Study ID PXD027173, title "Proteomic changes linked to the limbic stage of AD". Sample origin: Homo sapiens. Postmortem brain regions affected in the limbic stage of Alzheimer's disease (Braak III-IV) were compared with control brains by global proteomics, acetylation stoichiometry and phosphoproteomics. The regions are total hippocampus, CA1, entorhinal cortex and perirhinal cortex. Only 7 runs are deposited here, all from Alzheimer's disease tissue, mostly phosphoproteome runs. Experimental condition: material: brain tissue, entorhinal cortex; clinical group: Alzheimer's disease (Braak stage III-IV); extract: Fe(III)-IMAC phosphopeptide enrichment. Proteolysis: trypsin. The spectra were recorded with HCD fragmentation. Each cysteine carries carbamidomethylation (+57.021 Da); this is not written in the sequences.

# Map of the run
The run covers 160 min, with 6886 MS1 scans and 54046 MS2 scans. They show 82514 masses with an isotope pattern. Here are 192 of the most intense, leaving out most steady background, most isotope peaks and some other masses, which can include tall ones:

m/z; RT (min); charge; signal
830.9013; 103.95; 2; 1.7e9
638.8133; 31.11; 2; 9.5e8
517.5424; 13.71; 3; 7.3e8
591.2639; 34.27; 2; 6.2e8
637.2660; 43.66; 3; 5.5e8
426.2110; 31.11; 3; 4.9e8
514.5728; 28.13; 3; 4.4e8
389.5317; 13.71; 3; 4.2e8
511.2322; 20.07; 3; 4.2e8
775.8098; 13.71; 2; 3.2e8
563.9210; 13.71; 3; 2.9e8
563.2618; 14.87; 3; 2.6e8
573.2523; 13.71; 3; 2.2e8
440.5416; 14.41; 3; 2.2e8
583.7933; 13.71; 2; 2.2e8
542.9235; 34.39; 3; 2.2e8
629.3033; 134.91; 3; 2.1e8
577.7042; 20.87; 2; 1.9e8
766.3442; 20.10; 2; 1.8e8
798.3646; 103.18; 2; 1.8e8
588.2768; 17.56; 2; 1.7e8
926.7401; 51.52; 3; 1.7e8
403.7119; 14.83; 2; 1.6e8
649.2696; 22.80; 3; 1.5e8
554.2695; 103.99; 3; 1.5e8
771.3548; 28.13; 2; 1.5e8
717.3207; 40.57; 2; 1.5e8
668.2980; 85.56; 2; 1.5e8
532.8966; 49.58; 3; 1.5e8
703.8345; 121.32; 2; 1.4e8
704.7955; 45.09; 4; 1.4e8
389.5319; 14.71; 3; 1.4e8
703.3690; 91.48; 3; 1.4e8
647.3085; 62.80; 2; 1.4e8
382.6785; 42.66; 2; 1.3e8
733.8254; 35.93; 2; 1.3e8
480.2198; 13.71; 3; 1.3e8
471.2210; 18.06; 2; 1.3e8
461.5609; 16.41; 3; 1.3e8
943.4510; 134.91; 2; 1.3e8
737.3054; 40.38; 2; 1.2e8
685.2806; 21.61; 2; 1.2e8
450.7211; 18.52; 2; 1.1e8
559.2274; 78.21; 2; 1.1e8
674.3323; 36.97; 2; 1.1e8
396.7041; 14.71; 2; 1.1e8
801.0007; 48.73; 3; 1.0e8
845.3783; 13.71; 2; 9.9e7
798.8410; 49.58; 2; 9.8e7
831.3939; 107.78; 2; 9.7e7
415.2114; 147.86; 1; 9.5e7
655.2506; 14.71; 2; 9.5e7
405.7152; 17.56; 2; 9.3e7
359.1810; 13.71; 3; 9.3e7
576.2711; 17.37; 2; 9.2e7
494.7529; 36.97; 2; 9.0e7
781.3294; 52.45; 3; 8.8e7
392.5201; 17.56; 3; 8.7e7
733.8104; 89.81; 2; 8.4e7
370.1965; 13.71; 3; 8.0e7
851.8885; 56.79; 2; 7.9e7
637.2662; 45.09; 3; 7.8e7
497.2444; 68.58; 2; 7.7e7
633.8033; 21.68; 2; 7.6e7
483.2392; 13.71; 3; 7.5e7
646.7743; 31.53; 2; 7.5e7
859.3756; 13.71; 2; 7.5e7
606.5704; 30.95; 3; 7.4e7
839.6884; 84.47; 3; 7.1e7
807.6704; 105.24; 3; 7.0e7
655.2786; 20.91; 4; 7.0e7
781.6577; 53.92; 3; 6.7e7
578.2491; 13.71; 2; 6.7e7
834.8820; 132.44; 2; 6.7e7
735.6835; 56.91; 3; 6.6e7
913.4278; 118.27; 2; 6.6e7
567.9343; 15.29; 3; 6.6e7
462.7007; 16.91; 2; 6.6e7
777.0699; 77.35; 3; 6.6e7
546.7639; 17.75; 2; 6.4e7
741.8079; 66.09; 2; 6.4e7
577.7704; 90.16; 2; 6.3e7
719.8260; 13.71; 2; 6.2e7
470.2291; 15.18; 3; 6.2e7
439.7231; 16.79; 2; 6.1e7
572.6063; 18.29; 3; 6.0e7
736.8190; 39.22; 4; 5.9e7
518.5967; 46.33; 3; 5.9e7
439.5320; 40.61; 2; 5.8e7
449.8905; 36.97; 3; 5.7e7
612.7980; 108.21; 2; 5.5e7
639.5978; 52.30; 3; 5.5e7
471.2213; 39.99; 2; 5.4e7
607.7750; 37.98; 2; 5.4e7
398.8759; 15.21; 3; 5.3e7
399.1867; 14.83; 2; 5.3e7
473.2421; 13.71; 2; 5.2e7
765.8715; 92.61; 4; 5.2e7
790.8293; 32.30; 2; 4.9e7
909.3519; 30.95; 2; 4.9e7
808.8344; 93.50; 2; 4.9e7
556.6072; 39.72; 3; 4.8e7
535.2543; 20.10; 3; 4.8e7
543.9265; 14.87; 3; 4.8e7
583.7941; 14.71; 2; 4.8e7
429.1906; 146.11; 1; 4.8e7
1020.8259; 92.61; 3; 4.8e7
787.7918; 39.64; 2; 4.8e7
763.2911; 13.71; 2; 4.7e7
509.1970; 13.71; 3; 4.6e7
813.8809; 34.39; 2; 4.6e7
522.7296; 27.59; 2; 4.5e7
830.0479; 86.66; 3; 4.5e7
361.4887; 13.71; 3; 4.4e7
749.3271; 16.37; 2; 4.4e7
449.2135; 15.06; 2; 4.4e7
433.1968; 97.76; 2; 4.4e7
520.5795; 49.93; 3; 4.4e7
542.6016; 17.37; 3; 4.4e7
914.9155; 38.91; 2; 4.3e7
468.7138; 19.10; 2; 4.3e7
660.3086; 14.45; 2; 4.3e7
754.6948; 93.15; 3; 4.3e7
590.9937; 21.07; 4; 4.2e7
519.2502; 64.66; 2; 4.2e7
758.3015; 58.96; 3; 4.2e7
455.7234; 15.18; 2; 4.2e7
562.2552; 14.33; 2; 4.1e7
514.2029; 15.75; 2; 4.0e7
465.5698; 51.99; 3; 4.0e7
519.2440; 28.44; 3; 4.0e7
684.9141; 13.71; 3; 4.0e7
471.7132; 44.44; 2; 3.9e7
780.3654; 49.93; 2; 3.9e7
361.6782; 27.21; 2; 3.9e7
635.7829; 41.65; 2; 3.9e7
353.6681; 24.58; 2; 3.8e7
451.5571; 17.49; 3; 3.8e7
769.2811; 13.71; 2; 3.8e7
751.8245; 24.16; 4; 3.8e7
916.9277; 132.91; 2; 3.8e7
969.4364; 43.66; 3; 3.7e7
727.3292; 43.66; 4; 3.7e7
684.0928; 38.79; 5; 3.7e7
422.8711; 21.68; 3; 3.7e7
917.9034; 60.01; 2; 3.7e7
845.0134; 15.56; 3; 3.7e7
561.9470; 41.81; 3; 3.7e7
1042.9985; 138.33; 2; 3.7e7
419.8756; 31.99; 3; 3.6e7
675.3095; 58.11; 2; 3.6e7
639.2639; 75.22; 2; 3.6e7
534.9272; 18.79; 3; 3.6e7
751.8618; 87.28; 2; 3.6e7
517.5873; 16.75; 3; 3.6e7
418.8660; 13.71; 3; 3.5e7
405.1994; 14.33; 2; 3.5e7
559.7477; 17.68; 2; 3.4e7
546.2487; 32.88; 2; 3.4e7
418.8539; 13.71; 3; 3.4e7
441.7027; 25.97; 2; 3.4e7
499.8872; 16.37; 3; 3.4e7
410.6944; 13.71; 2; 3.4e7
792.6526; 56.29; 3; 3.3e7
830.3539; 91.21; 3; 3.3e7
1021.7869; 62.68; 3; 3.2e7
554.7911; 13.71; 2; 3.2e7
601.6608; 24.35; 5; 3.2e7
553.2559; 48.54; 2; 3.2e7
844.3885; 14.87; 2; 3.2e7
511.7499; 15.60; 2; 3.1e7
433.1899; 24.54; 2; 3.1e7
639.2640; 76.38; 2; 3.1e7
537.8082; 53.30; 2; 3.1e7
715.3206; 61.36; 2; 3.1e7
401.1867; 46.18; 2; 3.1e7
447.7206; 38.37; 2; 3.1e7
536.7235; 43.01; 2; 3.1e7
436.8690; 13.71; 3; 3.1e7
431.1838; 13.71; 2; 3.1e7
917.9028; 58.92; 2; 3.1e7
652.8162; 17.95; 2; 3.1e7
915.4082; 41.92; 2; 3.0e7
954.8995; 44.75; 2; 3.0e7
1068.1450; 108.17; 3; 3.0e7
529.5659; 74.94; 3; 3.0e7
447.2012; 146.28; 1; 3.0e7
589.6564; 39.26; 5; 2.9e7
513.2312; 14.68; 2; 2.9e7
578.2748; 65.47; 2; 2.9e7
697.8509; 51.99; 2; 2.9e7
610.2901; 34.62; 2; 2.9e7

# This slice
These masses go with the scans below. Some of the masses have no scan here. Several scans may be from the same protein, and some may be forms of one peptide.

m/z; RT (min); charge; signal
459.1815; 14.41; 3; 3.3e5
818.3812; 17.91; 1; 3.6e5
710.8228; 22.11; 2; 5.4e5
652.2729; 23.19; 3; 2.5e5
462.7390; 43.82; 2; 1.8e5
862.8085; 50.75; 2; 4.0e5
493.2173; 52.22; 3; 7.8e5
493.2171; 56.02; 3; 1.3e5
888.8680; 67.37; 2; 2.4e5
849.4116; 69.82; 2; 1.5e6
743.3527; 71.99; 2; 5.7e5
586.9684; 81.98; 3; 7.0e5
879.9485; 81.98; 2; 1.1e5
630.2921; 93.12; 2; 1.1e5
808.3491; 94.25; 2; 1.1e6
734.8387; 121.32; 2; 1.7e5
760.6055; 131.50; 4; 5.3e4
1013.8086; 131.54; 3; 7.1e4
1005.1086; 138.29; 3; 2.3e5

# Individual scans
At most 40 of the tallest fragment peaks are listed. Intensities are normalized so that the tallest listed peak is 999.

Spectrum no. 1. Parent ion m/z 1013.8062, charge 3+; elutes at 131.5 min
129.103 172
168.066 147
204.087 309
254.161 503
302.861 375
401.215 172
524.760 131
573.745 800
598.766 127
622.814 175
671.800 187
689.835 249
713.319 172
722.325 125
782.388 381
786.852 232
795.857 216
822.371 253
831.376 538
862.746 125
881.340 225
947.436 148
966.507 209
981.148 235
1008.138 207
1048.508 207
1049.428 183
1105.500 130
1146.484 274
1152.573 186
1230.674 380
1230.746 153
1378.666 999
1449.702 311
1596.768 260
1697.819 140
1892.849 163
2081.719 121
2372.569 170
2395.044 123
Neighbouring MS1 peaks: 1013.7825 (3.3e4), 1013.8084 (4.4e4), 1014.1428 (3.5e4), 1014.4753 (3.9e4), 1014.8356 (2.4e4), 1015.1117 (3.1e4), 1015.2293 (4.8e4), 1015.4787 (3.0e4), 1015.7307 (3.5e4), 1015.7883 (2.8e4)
Fragment assignments: 254.161 b2 | 401.215 y3 | 598.766 b11-H2O++ | 622.814 b12-H3PO4++ | 671.800 b12++ | 689.835 y12++ | 713.319 b13-H2O++ | 722.325 b13++ | 782.388 b15-H3PO4++ | 786.852 b14-H2O++ | 795.857 b14++ | 822.371 b15-H2O++ | 831.376 b15++ | 966.507 y8 | 981.148 p-H3PO4+++ | 1008.138 p-NH3+++ | 1152.573 y10 | 1378.666 y12 | 1449.702 y13 | 1596.768 y14 | 1697.819 y15
Best candidate: RPSGSQHS[Phospho]PSLQTFAPEADGTIFFPER
Confidence: 0.60
Also possible: RPSGS[Phospho]QHSPSLQTFAPEADGTIFFPER (0.10); RPS[Phospho]GSQHSPSLQTFAPEADGTIFFPER (0.10)

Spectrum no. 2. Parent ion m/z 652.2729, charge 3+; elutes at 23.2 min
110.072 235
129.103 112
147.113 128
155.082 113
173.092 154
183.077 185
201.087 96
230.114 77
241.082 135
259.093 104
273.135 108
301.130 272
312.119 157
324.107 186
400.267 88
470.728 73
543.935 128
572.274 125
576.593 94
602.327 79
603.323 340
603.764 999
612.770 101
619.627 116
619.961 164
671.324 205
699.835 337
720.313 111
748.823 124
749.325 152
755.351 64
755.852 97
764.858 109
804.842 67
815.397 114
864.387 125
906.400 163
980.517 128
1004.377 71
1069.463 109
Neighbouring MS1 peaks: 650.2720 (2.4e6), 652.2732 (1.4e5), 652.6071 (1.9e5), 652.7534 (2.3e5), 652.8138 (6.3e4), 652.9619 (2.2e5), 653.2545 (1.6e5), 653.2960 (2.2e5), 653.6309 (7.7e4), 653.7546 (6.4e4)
Fragment assignments: 129.103 y1-H2O | 147.113 y1 | 173.092 a2 | 183.077 b2-H2O | 201.087 b2 | 230.114 internal TGA | 312.119 b3-H2O | 400.267 y3 | 572.274 y11-H3PO4++ | 602.327 y5 | 671.324 y13-H3PO4++ | 699.835 y14-H3PO4++ | 720.313 y13++ | 748.823 y14++ | 749.325 y14++ isotope
Best candidate: EAEEGPTGASES[Phospho]QDSPRK
Confidence: 0.40
Also possible: EAEEGPTGAS[Phospho]ESQDSPRK (0.40); EAEEGPTGASESQDS[Phospho]PRK (0.10)

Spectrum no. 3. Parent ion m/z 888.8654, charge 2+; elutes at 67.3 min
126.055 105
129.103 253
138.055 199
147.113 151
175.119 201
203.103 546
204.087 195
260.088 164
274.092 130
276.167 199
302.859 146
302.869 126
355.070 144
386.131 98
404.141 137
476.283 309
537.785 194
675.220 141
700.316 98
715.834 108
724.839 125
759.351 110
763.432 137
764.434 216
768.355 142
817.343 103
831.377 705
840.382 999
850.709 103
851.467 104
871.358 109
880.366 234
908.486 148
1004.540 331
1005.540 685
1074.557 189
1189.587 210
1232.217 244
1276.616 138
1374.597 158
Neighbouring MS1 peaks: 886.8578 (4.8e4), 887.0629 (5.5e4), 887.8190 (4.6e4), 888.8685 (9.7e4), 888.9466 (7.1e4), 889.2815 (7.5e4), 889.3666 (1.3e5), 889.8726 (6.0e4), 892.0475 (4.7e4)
Fragment assignments: 175.119 y1 | 260.088 internal SGD | 276.167 y2 | 386.131 b5-H2O | 404.141 b5 | 476.283 y4 | 675.220 b8-H3PO4 | 763.432 y7 | 1004.540 y10
Best candidate: GSSGDSDS[Phospho]PGSSSLSLTR
Confidence: 0.75
Also possible: GSSGDS[Phospho]DSPGSSSLSLTR (0.10)

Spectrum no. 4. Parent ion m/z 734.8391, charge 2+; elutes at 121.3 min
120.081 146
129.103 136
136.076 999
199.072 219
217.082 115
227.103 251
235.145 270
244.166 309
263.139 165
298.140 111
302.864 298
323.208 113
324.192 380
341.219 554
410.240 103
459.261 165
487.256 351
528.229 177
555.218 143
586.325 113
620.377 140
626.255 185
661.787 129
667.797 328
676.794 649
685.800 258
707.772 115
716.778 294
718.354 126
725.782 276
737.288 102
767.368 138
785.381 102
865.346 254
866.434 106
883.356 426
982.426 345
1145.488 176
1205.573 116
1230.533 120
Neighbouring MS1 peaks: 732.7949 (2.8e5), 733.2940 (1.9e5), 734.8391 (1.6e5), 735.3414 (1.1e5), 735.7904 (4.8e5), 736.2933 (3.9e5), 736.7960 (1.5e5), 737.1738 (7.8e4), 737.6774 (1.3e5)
Fragment assignments: 129.103 y1-H2O | 136.076 imm Y | 235.145 internal VY-CO | 244.166 y2 | 263.139 internal VY | 324.192 b3 | 459.261 a4 | 487.256 b4 | 555.218 y5 | 586.325 b5 | 626.255 y6 | 737.288 y7-NH3 | 785.381 y8-H3PO4 | 865.346 y8-H2O | 883.356 y8 | 982.426 y9 | 1145.488 y10
Best candidate: [Gln->pyro-Glu]-QLVYVEQAGSS[Phospho]PK
Confidence: 0.85
Also possible: [Gln->pyro-Glu]-QLVYVEQAGS[Phospho]SPK (0.15)

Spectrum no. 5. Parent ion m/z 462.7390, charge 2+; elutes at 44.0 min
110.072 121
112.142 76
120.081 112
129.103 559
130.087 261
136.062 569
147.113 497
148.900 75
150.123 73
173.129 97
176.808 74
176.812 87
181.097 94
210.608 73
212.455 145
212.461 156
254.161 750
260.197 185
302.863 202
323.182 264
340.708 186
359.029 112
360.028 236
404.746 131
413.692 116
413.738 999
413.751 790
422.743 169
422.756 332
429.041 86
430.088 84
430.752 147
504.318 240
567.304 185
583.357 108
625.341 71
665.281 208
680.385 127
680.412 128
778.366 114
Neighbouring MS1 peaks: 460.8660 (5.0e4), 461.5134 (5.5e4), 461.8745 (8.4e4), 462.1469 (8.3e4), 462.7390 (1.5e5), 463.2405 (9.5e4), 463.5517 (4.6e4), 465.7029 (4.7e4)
Fragment assignments: 120.081 imm F | 129.103 y1-H2O | 130.087 y1-NH3 | 147.113 y1 | 254.161 b2 | 260.197 y2 | 323.182 b3-H3PO4 | 413.751 p-H3PO4++ | 504.318 y4 | 567.304 b5-H3PO4 | 665.281 b5 | 680.385 b6-H3PO4 | 778.366 b6
Best candidate: RPS[Phospho]PFLK
Confidence: 0.98

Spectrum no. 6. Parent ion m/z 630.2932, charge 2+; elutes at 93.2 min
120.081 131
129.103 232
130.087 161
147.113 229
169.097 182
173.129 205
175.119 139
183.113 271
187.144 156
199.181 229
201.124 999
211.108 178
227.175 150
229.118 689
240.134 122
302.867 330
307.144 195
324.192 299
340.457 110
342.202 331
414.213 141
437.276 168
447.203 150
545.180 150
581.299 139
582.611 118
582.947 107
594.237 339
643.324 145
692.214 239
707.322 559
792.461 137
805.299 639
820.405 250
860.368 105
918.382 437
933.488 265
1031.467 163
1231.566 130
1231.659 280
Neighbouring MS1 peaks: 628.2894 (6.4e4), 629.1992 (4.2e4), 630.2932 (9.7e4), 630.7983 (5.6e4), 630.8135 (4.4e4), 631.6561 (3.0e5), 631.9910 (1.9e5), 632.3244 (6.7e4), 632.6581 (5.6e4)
Fragment assignments: 129.103 y1-H2O | 130.087 y1-NH3 | 147.113 y1 | 199.181 internal LL-CO | 201.124 a2 | 211.108 b2-H2O | 227.175 internal LL | 229.118 b2 | 307.144 y2 | 324.192 b3-H2O | 342.202 b3 | 437.276 b4-H2O | 447.203 y4-H3PO4 | 545.180 y4 | 581.299 p-H3PO4++ | 594.237 y5-H3PO4 | 692.214 y5 | 707.322 y6-H3PO4 | 805.299 y6 | 820.405 y7-H3PO4 | 918.382 y7 | 933.488 y8-H3PO4 | 1031.467 y8
Best candidate: EVLLLM[Oxidation]S[Phospho]ACK
Confidence: 0.99

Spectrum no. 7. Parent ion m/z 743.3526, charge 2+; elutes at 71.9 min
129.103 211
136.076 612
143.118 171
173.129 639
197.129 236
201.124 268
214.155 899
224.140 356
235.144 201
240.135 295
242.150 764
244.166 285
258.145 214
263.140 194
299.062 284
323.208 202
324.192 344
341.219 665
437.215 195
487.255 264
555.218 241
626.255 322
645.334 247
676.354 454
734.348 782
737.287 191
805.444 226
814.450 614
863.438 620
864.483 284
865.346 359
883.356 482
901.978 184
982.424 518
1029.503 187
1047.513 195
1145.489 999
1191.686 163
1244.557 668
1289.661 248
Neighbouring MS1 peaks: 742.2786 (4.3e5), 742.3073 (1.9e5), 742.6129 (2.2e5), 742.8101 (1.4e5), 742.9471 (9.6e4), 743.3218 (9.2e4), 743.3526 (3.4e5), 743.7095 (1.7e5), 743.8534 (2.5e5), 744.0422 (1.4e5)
Against scan 4, the neutral mass is about 17.03 Da heavier. Shared peaks include scan 4's y2, y5, y6, y8, y9 and y10. Moved by the same mass: scan 4's b3 to 341.219.
Fragment assignments: 129.103 y1-H2O | 136.076 imm Y | 214.155 a2 | 224.140 b2-H2O | 235.144 internal VY-CO | 242.150 b2 | 244.166 y2 | 263.140 internal VY | 323.208 b3-H2O | 324.192 b3-NH3 | 341.219 b3 | 487.255 b4-NH3 | 555.218 y5 | 626.255 y6 | 734.348 p-H2O++ | 737.287 y7-NH3 | 865.346 y8-H2O | 883.356 y8 | 982.424 y9 | 1047.513 y10-H3PO4 | 1145.489 y10 | 1244.557 y11
Best candidate: QLVYVEQAGSS[Phospho]PK
Confidence: 0.90
Also possible: QLVYVEQAGS[Phospho]SPK (0.10)

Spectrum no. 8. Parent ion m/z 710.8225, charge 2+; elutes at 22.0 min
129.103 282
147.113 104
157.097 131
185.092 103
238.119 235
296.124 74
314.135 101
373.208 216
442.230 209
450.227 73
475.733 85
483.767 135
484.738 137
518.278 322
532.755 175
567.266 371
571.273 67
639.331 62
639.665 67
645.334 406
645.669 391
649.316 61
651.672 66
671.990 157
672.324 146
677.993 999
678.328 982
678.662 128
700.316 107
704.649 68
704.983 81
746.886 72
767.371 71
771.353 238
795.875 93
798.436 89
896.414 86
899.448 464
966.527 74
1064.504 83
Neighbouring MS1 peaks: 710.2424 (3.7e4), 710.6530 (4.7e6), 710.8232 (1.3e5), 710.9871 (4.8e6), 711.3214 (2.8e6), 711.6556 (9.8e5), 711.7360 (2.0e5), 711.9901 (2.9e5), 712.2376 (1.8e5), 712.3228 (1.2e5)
Fragment assignments: 129.103 y1-H2O | 147.113 y1 | 373.208 y3 | 442.230 y4-H3PO4 | 475.733 b10-H3PO4++
Best candidate: KSPPAEEAAS[Phospho]PEK
Confidence: 0.35
Also possible: KS[Phospho]PPAEEAASPEK (0.30)

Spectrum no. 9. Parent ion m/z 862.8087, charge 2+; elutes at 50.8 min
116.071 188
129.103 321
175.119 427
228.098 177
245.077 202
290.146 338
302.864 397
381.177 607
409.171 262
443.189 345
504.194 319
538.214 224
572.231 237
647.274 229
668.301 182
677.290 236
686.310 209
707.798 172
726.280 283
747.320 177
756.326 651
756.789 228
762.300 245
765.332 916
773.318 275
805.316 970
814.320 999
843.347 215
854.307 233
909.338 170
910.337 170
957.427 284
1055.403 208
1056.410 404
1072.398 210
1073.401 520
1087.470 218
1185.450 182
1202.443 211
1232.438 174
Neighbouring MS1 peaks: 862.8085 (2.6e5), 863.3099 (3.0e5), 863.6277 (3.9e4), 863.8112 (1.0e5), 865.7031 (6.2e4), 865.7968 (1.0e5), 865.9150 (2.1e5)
Fragment assignments: 116.071 y1 | 228.098 b3-H3PO4 | 443.189 b6-H3PO4 | 572.231 b7-H3PO4 | 686.310 y6-H3PO4 | 843.347 b10-H3PO4 | 854.307 p-NH3++ | 957.427 y9-H3PO4 | 1055.403 y9
Best candidate: S[Phospho]ASSGAEGDVSS[Phospho]EREP
Confidence: 0.25
Also possible: S[Phospho]ASSGAEGDVS[Phospho]SEREP (0.20); SAS[Phospho]SGAEGDVSS[Phospho]EREP (0.15); SAS[Phospho]SGAEGDVS[Phospho]SEREP (0.10)

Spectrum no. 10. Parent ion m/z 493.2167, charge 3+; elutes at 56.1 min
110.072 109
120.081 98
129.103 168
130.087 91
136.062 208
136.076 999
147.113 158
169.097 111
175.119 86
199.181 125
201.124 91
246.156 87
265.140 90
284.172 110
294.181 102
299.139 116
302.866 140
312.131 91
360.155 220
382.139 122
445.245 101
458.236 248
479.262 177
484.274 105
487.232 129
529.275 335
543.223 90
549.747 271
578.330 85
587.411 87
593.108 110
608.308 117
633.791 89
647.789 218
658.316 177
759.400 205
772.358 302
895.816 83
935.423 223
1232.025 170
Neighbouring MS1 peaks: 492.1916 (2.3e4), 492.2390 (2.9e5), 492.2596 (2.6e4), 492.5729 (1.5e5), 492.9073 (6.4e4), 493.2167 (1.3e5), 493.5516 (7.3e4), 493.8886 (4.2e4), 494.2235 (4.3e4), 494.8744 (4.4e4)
Fragment assignments: 110.072 imm H | 129.103 y1-H2O | 130.087 y1-NH3 | 136.076 imm Y | 147.113 y1 | 265.140 y5++ | 284.172 y2 | 312.131 internal SSH | 445.245 b4-H3PO4 | 458.236 y4 | 529.275 y5 | 543.223 b4 | 549.747 y9++ | 608.308 b5-H3PO4 | 633.791 y11-H3PO4++ | 658.316 y6 | 772.358 y7 | 935.423 y8
Best candidate: IS[Phospho]VYYNEASSHK
Confidence: 0.99

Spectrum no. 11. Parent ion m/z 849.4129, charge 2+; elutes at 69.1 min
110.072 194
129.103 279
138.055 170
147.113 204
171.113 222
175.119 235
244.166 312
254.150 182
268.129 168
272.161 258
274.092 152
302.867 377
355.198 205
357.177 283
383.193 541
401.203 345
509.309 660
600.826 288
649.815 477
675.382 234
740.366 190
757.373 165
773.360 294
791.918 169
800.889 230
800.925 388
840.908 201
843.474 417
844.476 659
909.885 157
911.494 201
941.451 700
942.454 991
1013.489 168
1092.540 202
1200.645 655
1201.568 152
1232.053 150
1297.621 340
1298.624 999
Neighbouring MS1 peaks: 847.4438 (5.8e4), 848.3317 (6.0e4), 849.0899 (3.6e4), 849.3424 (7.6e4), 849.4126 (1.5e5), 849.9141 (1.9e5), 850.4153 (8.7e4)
Fragment assignments: 129.103 y1-H2O | 147.113 y1 | 171.113 b2 | 244.166 y2 | 254.150 b3-H2O | 272.161 b3 | 357.177 internal PSTA | 383.193 b4-H2O | 401.203 b4 | 509.309 y5 | 675.382 y7-H3PO4 | 757.373 b8 | 773.360 y7 | 843.474 y9-H3PO4 | 941.451 y9 | 1297.621 y13
Best candidate: IGTEPSTAPAPS[Phospho]PPAPK
Confidence: 0.99

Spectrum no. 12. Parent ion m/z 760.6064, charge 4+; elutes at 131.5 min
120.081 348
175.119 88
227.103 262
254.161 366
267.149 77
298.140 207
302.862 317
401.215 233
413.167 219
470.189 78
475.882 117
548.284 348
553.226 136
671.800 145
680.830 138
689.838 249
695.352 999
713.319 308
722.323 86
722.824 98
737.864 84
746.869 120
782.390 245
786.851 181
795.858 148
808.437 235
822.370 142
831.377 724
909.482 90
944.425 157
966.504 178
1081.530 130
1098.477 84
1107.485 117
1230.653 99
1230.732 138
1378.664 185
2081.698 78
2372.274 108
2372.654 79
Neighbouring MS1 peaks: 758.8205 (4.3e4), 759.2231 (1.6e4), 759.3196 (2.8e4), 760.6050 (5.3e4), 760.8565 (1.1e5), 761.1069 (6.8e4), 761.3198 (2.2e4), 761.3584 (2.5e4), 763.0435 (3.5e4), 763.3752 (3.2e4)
Fragment assignments: 120.081 imm F | 175.119 y1 | 227.103 internal PE | 254.161 b2 | 298.140 internal APE | 401.215 y3 | 413.167 internal PEAD | 470.189 internal PEADG | 548.284 y4 | 671.800 b12++ | 680.830 y12-H2O++ | 689.838 y12++ | 695.352 y5 | 713.319 b13-H2O++ | 722.323 b13++ | 722.824 b13++ isotope | 746.869 b14-H3PO4++ | 782.390 b15-H3PO4++ | 786.851 b14-H2O++ | 795.858 b14++ | 808.437 y6 | 822.370 b15-H2O++ | 831.377 b15++ | 909.482 y7 | 944.425 b17++ | 966.504 y8 | 1081.530 y9 | 1107.485 b21-H2O++ | 1378.664 y12
Best candidate: RPSGSQHS[Phospho]PSLQTFAPEADGTIFFPER
Confidence: 0.65
Also possible: RPS[Phospho]GSQHSPSLQTFAPEADGTIFFPER (0.15); RPSGS[Phospho]QHSPSLQTFAPEADGTIFFPER (0.15); RPSGSQHSPS[Phospho]LQTFAPEADGTIFFPER (0.05)

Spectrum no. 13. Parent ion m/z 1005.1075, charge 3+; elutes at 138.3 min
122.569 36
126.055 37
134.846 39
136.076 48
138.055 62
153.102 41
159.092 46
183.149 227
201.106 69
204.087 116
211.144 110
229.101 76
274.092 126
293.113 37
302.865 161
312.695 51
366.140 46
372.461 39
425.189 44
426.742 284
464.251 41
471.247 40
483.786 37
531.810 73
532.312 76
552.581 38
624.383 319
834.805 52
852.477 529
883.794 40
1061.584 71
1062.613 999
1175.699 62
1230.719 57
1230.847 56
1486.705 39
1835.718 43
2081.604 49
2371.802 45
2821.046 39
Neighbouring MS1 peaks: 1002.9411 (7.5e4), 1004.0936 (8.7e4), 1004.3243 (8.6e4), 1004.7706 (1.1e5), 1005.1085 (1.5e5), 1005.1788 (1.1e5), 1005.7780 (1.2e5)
Fragment assignments: 136.076 imm Y | 159.092 imm W | 183.149 internal LP-CO | 201.106 internal PM-CO | 211.144 internal LP | 229.101 internal PM | 293.113 internal YE | 312.695 y6++ | 426.742 y8++ | 531.810 y10++ | 532.312 y10++ isotope | 624.383 y6 | 852.477 y8 | 1062.613 y10 | 1175.699 y11
Best candidate: S[Phospho]SWDSQQDGSGYESDGALPLPMPGPVVR selected as M+1
Confidence: 0.15
Also possible: SSWDS[Phospho]QQDGSGYESDGALPLPMPGPVVR selected as M+1 (0.10); SSWDSQQDGSGYES[Phospho]DGALPLPMPGPVVR selected as M+1 (0.10); SS[Phospho]WDSQQDGSGYESDGALPLPMPGPVVR selected as M+1 (0.10)

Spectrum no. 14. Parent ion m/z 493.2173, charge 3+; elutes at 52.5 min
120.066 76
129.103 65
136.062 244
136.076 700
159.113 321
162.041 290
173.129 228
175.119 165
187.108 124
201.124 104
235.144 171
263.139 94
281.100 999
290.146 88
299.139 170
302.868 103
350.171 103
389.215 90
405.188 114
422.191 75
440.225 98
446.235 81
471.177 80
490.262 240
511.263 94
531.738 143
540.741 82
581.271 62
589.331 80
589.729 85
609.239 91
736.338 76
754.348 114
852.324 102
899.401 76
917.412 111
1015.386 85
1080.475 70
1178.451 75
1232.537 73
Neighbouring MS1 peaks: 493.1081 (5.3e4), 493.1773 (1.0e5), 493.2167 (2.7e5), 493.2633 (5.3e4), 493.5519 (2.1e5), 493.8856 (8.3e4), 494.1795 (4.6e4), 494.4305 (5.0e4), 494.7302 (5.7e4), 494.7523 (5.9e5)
Fragment assignments: 129.103 y1-H2O | 136.076 imm Y | 173.129 a2 | 201.124 b2 | 350.171 internal SVY | 440.225 y4-H3PO4 | 511.263 y5-H3PO4 | 540.741 y9-H3PO4++ | 589.729 y9++ | 609.239 y5 | 754.348 y7-H3PO4 | 852.324 y7 | 917.412 y8-H3PO4 | 1015.386 y8 | 1080.475 y9-H3PO4 | 1178.451 y9
Best candidate: ISVYYNEASS[Phospho]HK
Confidence: 0.70
Also possible: ISVYYNEAS[Phospho]SHK (0.25)

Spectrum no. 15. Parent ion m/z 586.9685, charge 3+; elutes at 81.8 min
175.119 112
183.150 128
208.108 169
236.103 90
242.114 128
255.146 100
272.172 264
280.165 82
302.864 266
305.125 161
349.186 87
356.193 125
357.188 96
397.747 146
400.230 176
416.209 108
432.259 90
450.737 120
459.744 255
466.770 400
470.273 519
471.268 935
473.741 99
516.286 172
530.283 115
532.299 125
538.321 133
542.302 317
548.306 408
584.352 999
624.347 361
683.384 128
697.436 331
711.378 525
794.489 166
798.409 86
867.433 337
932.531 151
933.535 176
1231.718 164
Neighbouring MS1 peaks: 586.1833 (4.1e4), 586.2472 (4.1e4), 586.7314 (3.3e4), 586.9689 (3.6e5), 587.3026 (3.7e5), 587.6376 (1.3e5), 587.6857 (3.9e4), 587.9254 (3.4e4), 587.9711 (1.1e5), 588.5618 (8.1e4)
Fragment assignments: 175.119 y1 | 242.114 internal PGS | 255.146 y2-NH3 | 272.172 y2 | 356.193 b7++ | 357.188 b3 | 397.747 y7++ | 400.230 y3 | 432.259 y8-H3PO4++ | 470.273 b4 | 471.268 y4 | 584.352 y5 | 624.347 b6 | 683.384 a7 | 697.436 y6 | 711.378 b7 | 794.489 y7 | 798.409 b8 | 867.433 b9-H3PO4
Best candidate: RAELPGSSS[Phospho]PLLAQPR
Confidence: 0.99

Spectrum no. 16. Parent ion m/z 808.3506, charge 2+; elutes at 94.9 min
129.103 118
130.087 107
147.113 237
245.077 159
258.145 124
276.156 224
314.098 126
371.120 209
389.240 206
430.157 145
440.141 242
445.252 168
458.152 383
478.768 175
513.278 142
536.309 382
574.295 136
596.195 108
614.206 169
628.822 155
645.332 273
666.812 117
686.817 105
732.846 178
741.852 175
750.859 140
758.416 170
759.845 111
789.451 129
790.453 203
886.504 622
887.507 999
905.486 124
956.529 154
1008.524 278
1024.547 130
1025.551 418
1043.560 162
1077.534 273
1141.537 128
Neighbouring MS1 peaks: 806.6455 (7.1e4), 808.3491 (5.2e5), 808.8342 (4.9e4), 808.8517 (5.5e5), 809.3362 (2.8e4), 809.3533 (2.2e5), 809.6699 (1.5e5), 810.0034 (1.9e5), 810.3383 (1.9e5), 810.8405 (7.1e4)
Fragment assignments: 129.103 y1-H2O | 130.087 y1-NH3 | 147.113 y1 | 245.077 b2 | 258.145 y2-H2O | 276.156 y2 | 314.098 b3-H2O | 371.120 b4-H2O | 389.240 y3 | 458.152 b5-H2O | 536.309 y4 | 789.451 y7 | 886.504 y8
Best candidate: EDSGSSS[Phospho]PPGVFLEK
Confidence: 0.55
Also possible: EDSGS[Phospho]SSPPGVFLEK (0.15); EDSGSS[Phospho]SPPGVFLEK (0.15); EDS[Phospho]GSSSPPGVFLEK (0.10)

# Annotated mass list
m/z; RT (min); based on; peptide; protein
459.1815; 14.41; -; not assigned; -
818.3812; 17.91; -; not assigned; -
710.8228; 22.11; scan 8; KSPPAEEAAS[Phospho]PEK (only a guess); NEFH, if the peptide is right
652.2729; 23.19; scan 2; EAEEGPTGASES[Phospho]QDSPRK (site uncertain); SH3PXD2A
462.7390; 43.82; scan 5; RPS[Phospho]PFLK; ARHGAP39
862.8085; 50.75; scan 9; S[Phospho]ASSGAEGDVSS[Phospho]EREP (only a guess); DTD1, if the peptide is right
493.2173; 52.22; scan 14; ISVYYNEASS[Phospho]HK (site uncertain); TUBB3
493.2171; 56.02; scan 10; IS[Phospho]VYYNEASSHK; TUBB3
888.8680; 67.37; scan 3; GSSGDSDS[Phospho]PGSSSLSLTR (site uncertain); SH3PXD2A
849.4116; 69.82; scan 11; IGTEPSTAPAPS[Phospho]PPAPK; CRACDL
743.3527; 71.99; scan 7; QLVYVEQAGSS[Phospho]PK (site uncertain); ARHGAP39
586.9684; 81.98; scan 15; RAELPGSSS[Phospho]PLLAQPR; ARHGAP39
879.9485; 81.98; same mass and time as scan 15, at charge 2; RAELPGSSS[Phospho]PLLAQPR; ARHGAP39
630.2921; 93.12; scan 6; EVLLLM[Oxidation]S[Phospho]ACK; SYNPR (or a close relative)
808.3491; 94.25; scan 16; EDSGSSS[Phospho]PPGVFLEK (site uncertain); ARHGAP39
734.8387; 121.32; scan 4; [Gln->pyro-Glu]-QLVYVEQAGSS[Phospho]PK (site uncertain); ARHGAP39
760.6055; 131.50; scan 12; RPSGSQHS[Phospho]PSLQTFAPEADGTIFFPER (site uncertain); ARHGAP39
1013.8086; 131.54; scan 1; RPSGSQHS[Phospho]PSLQTFAPEADGTIFFPER (site uncertain); ARHGAP39
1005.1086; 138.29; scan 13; S[Phospho]SWDSQQDGSGYESDGALPLPMPGPVVR selected as M+1 (only a guess); ARHGAP39, if the peptide is right

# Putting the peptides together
- Scans 1, 4, 5, 7, 12, 15 and 16: 5 peptides of Rho GTPase-activating protein 39 (ARHGAP39, Q9C0H5). These scans cover residues 167-181, 244-293 and 397-409 of its 1083 residues. Scan 13 may belong here too.
- Scans 2 and 3: 2 peptides of SH3 and PX domain-containing protein 2A (SH3PXD2A, Q5TCZ1). These scans cover residues 533-550 and 637-654 of its 1133 residues.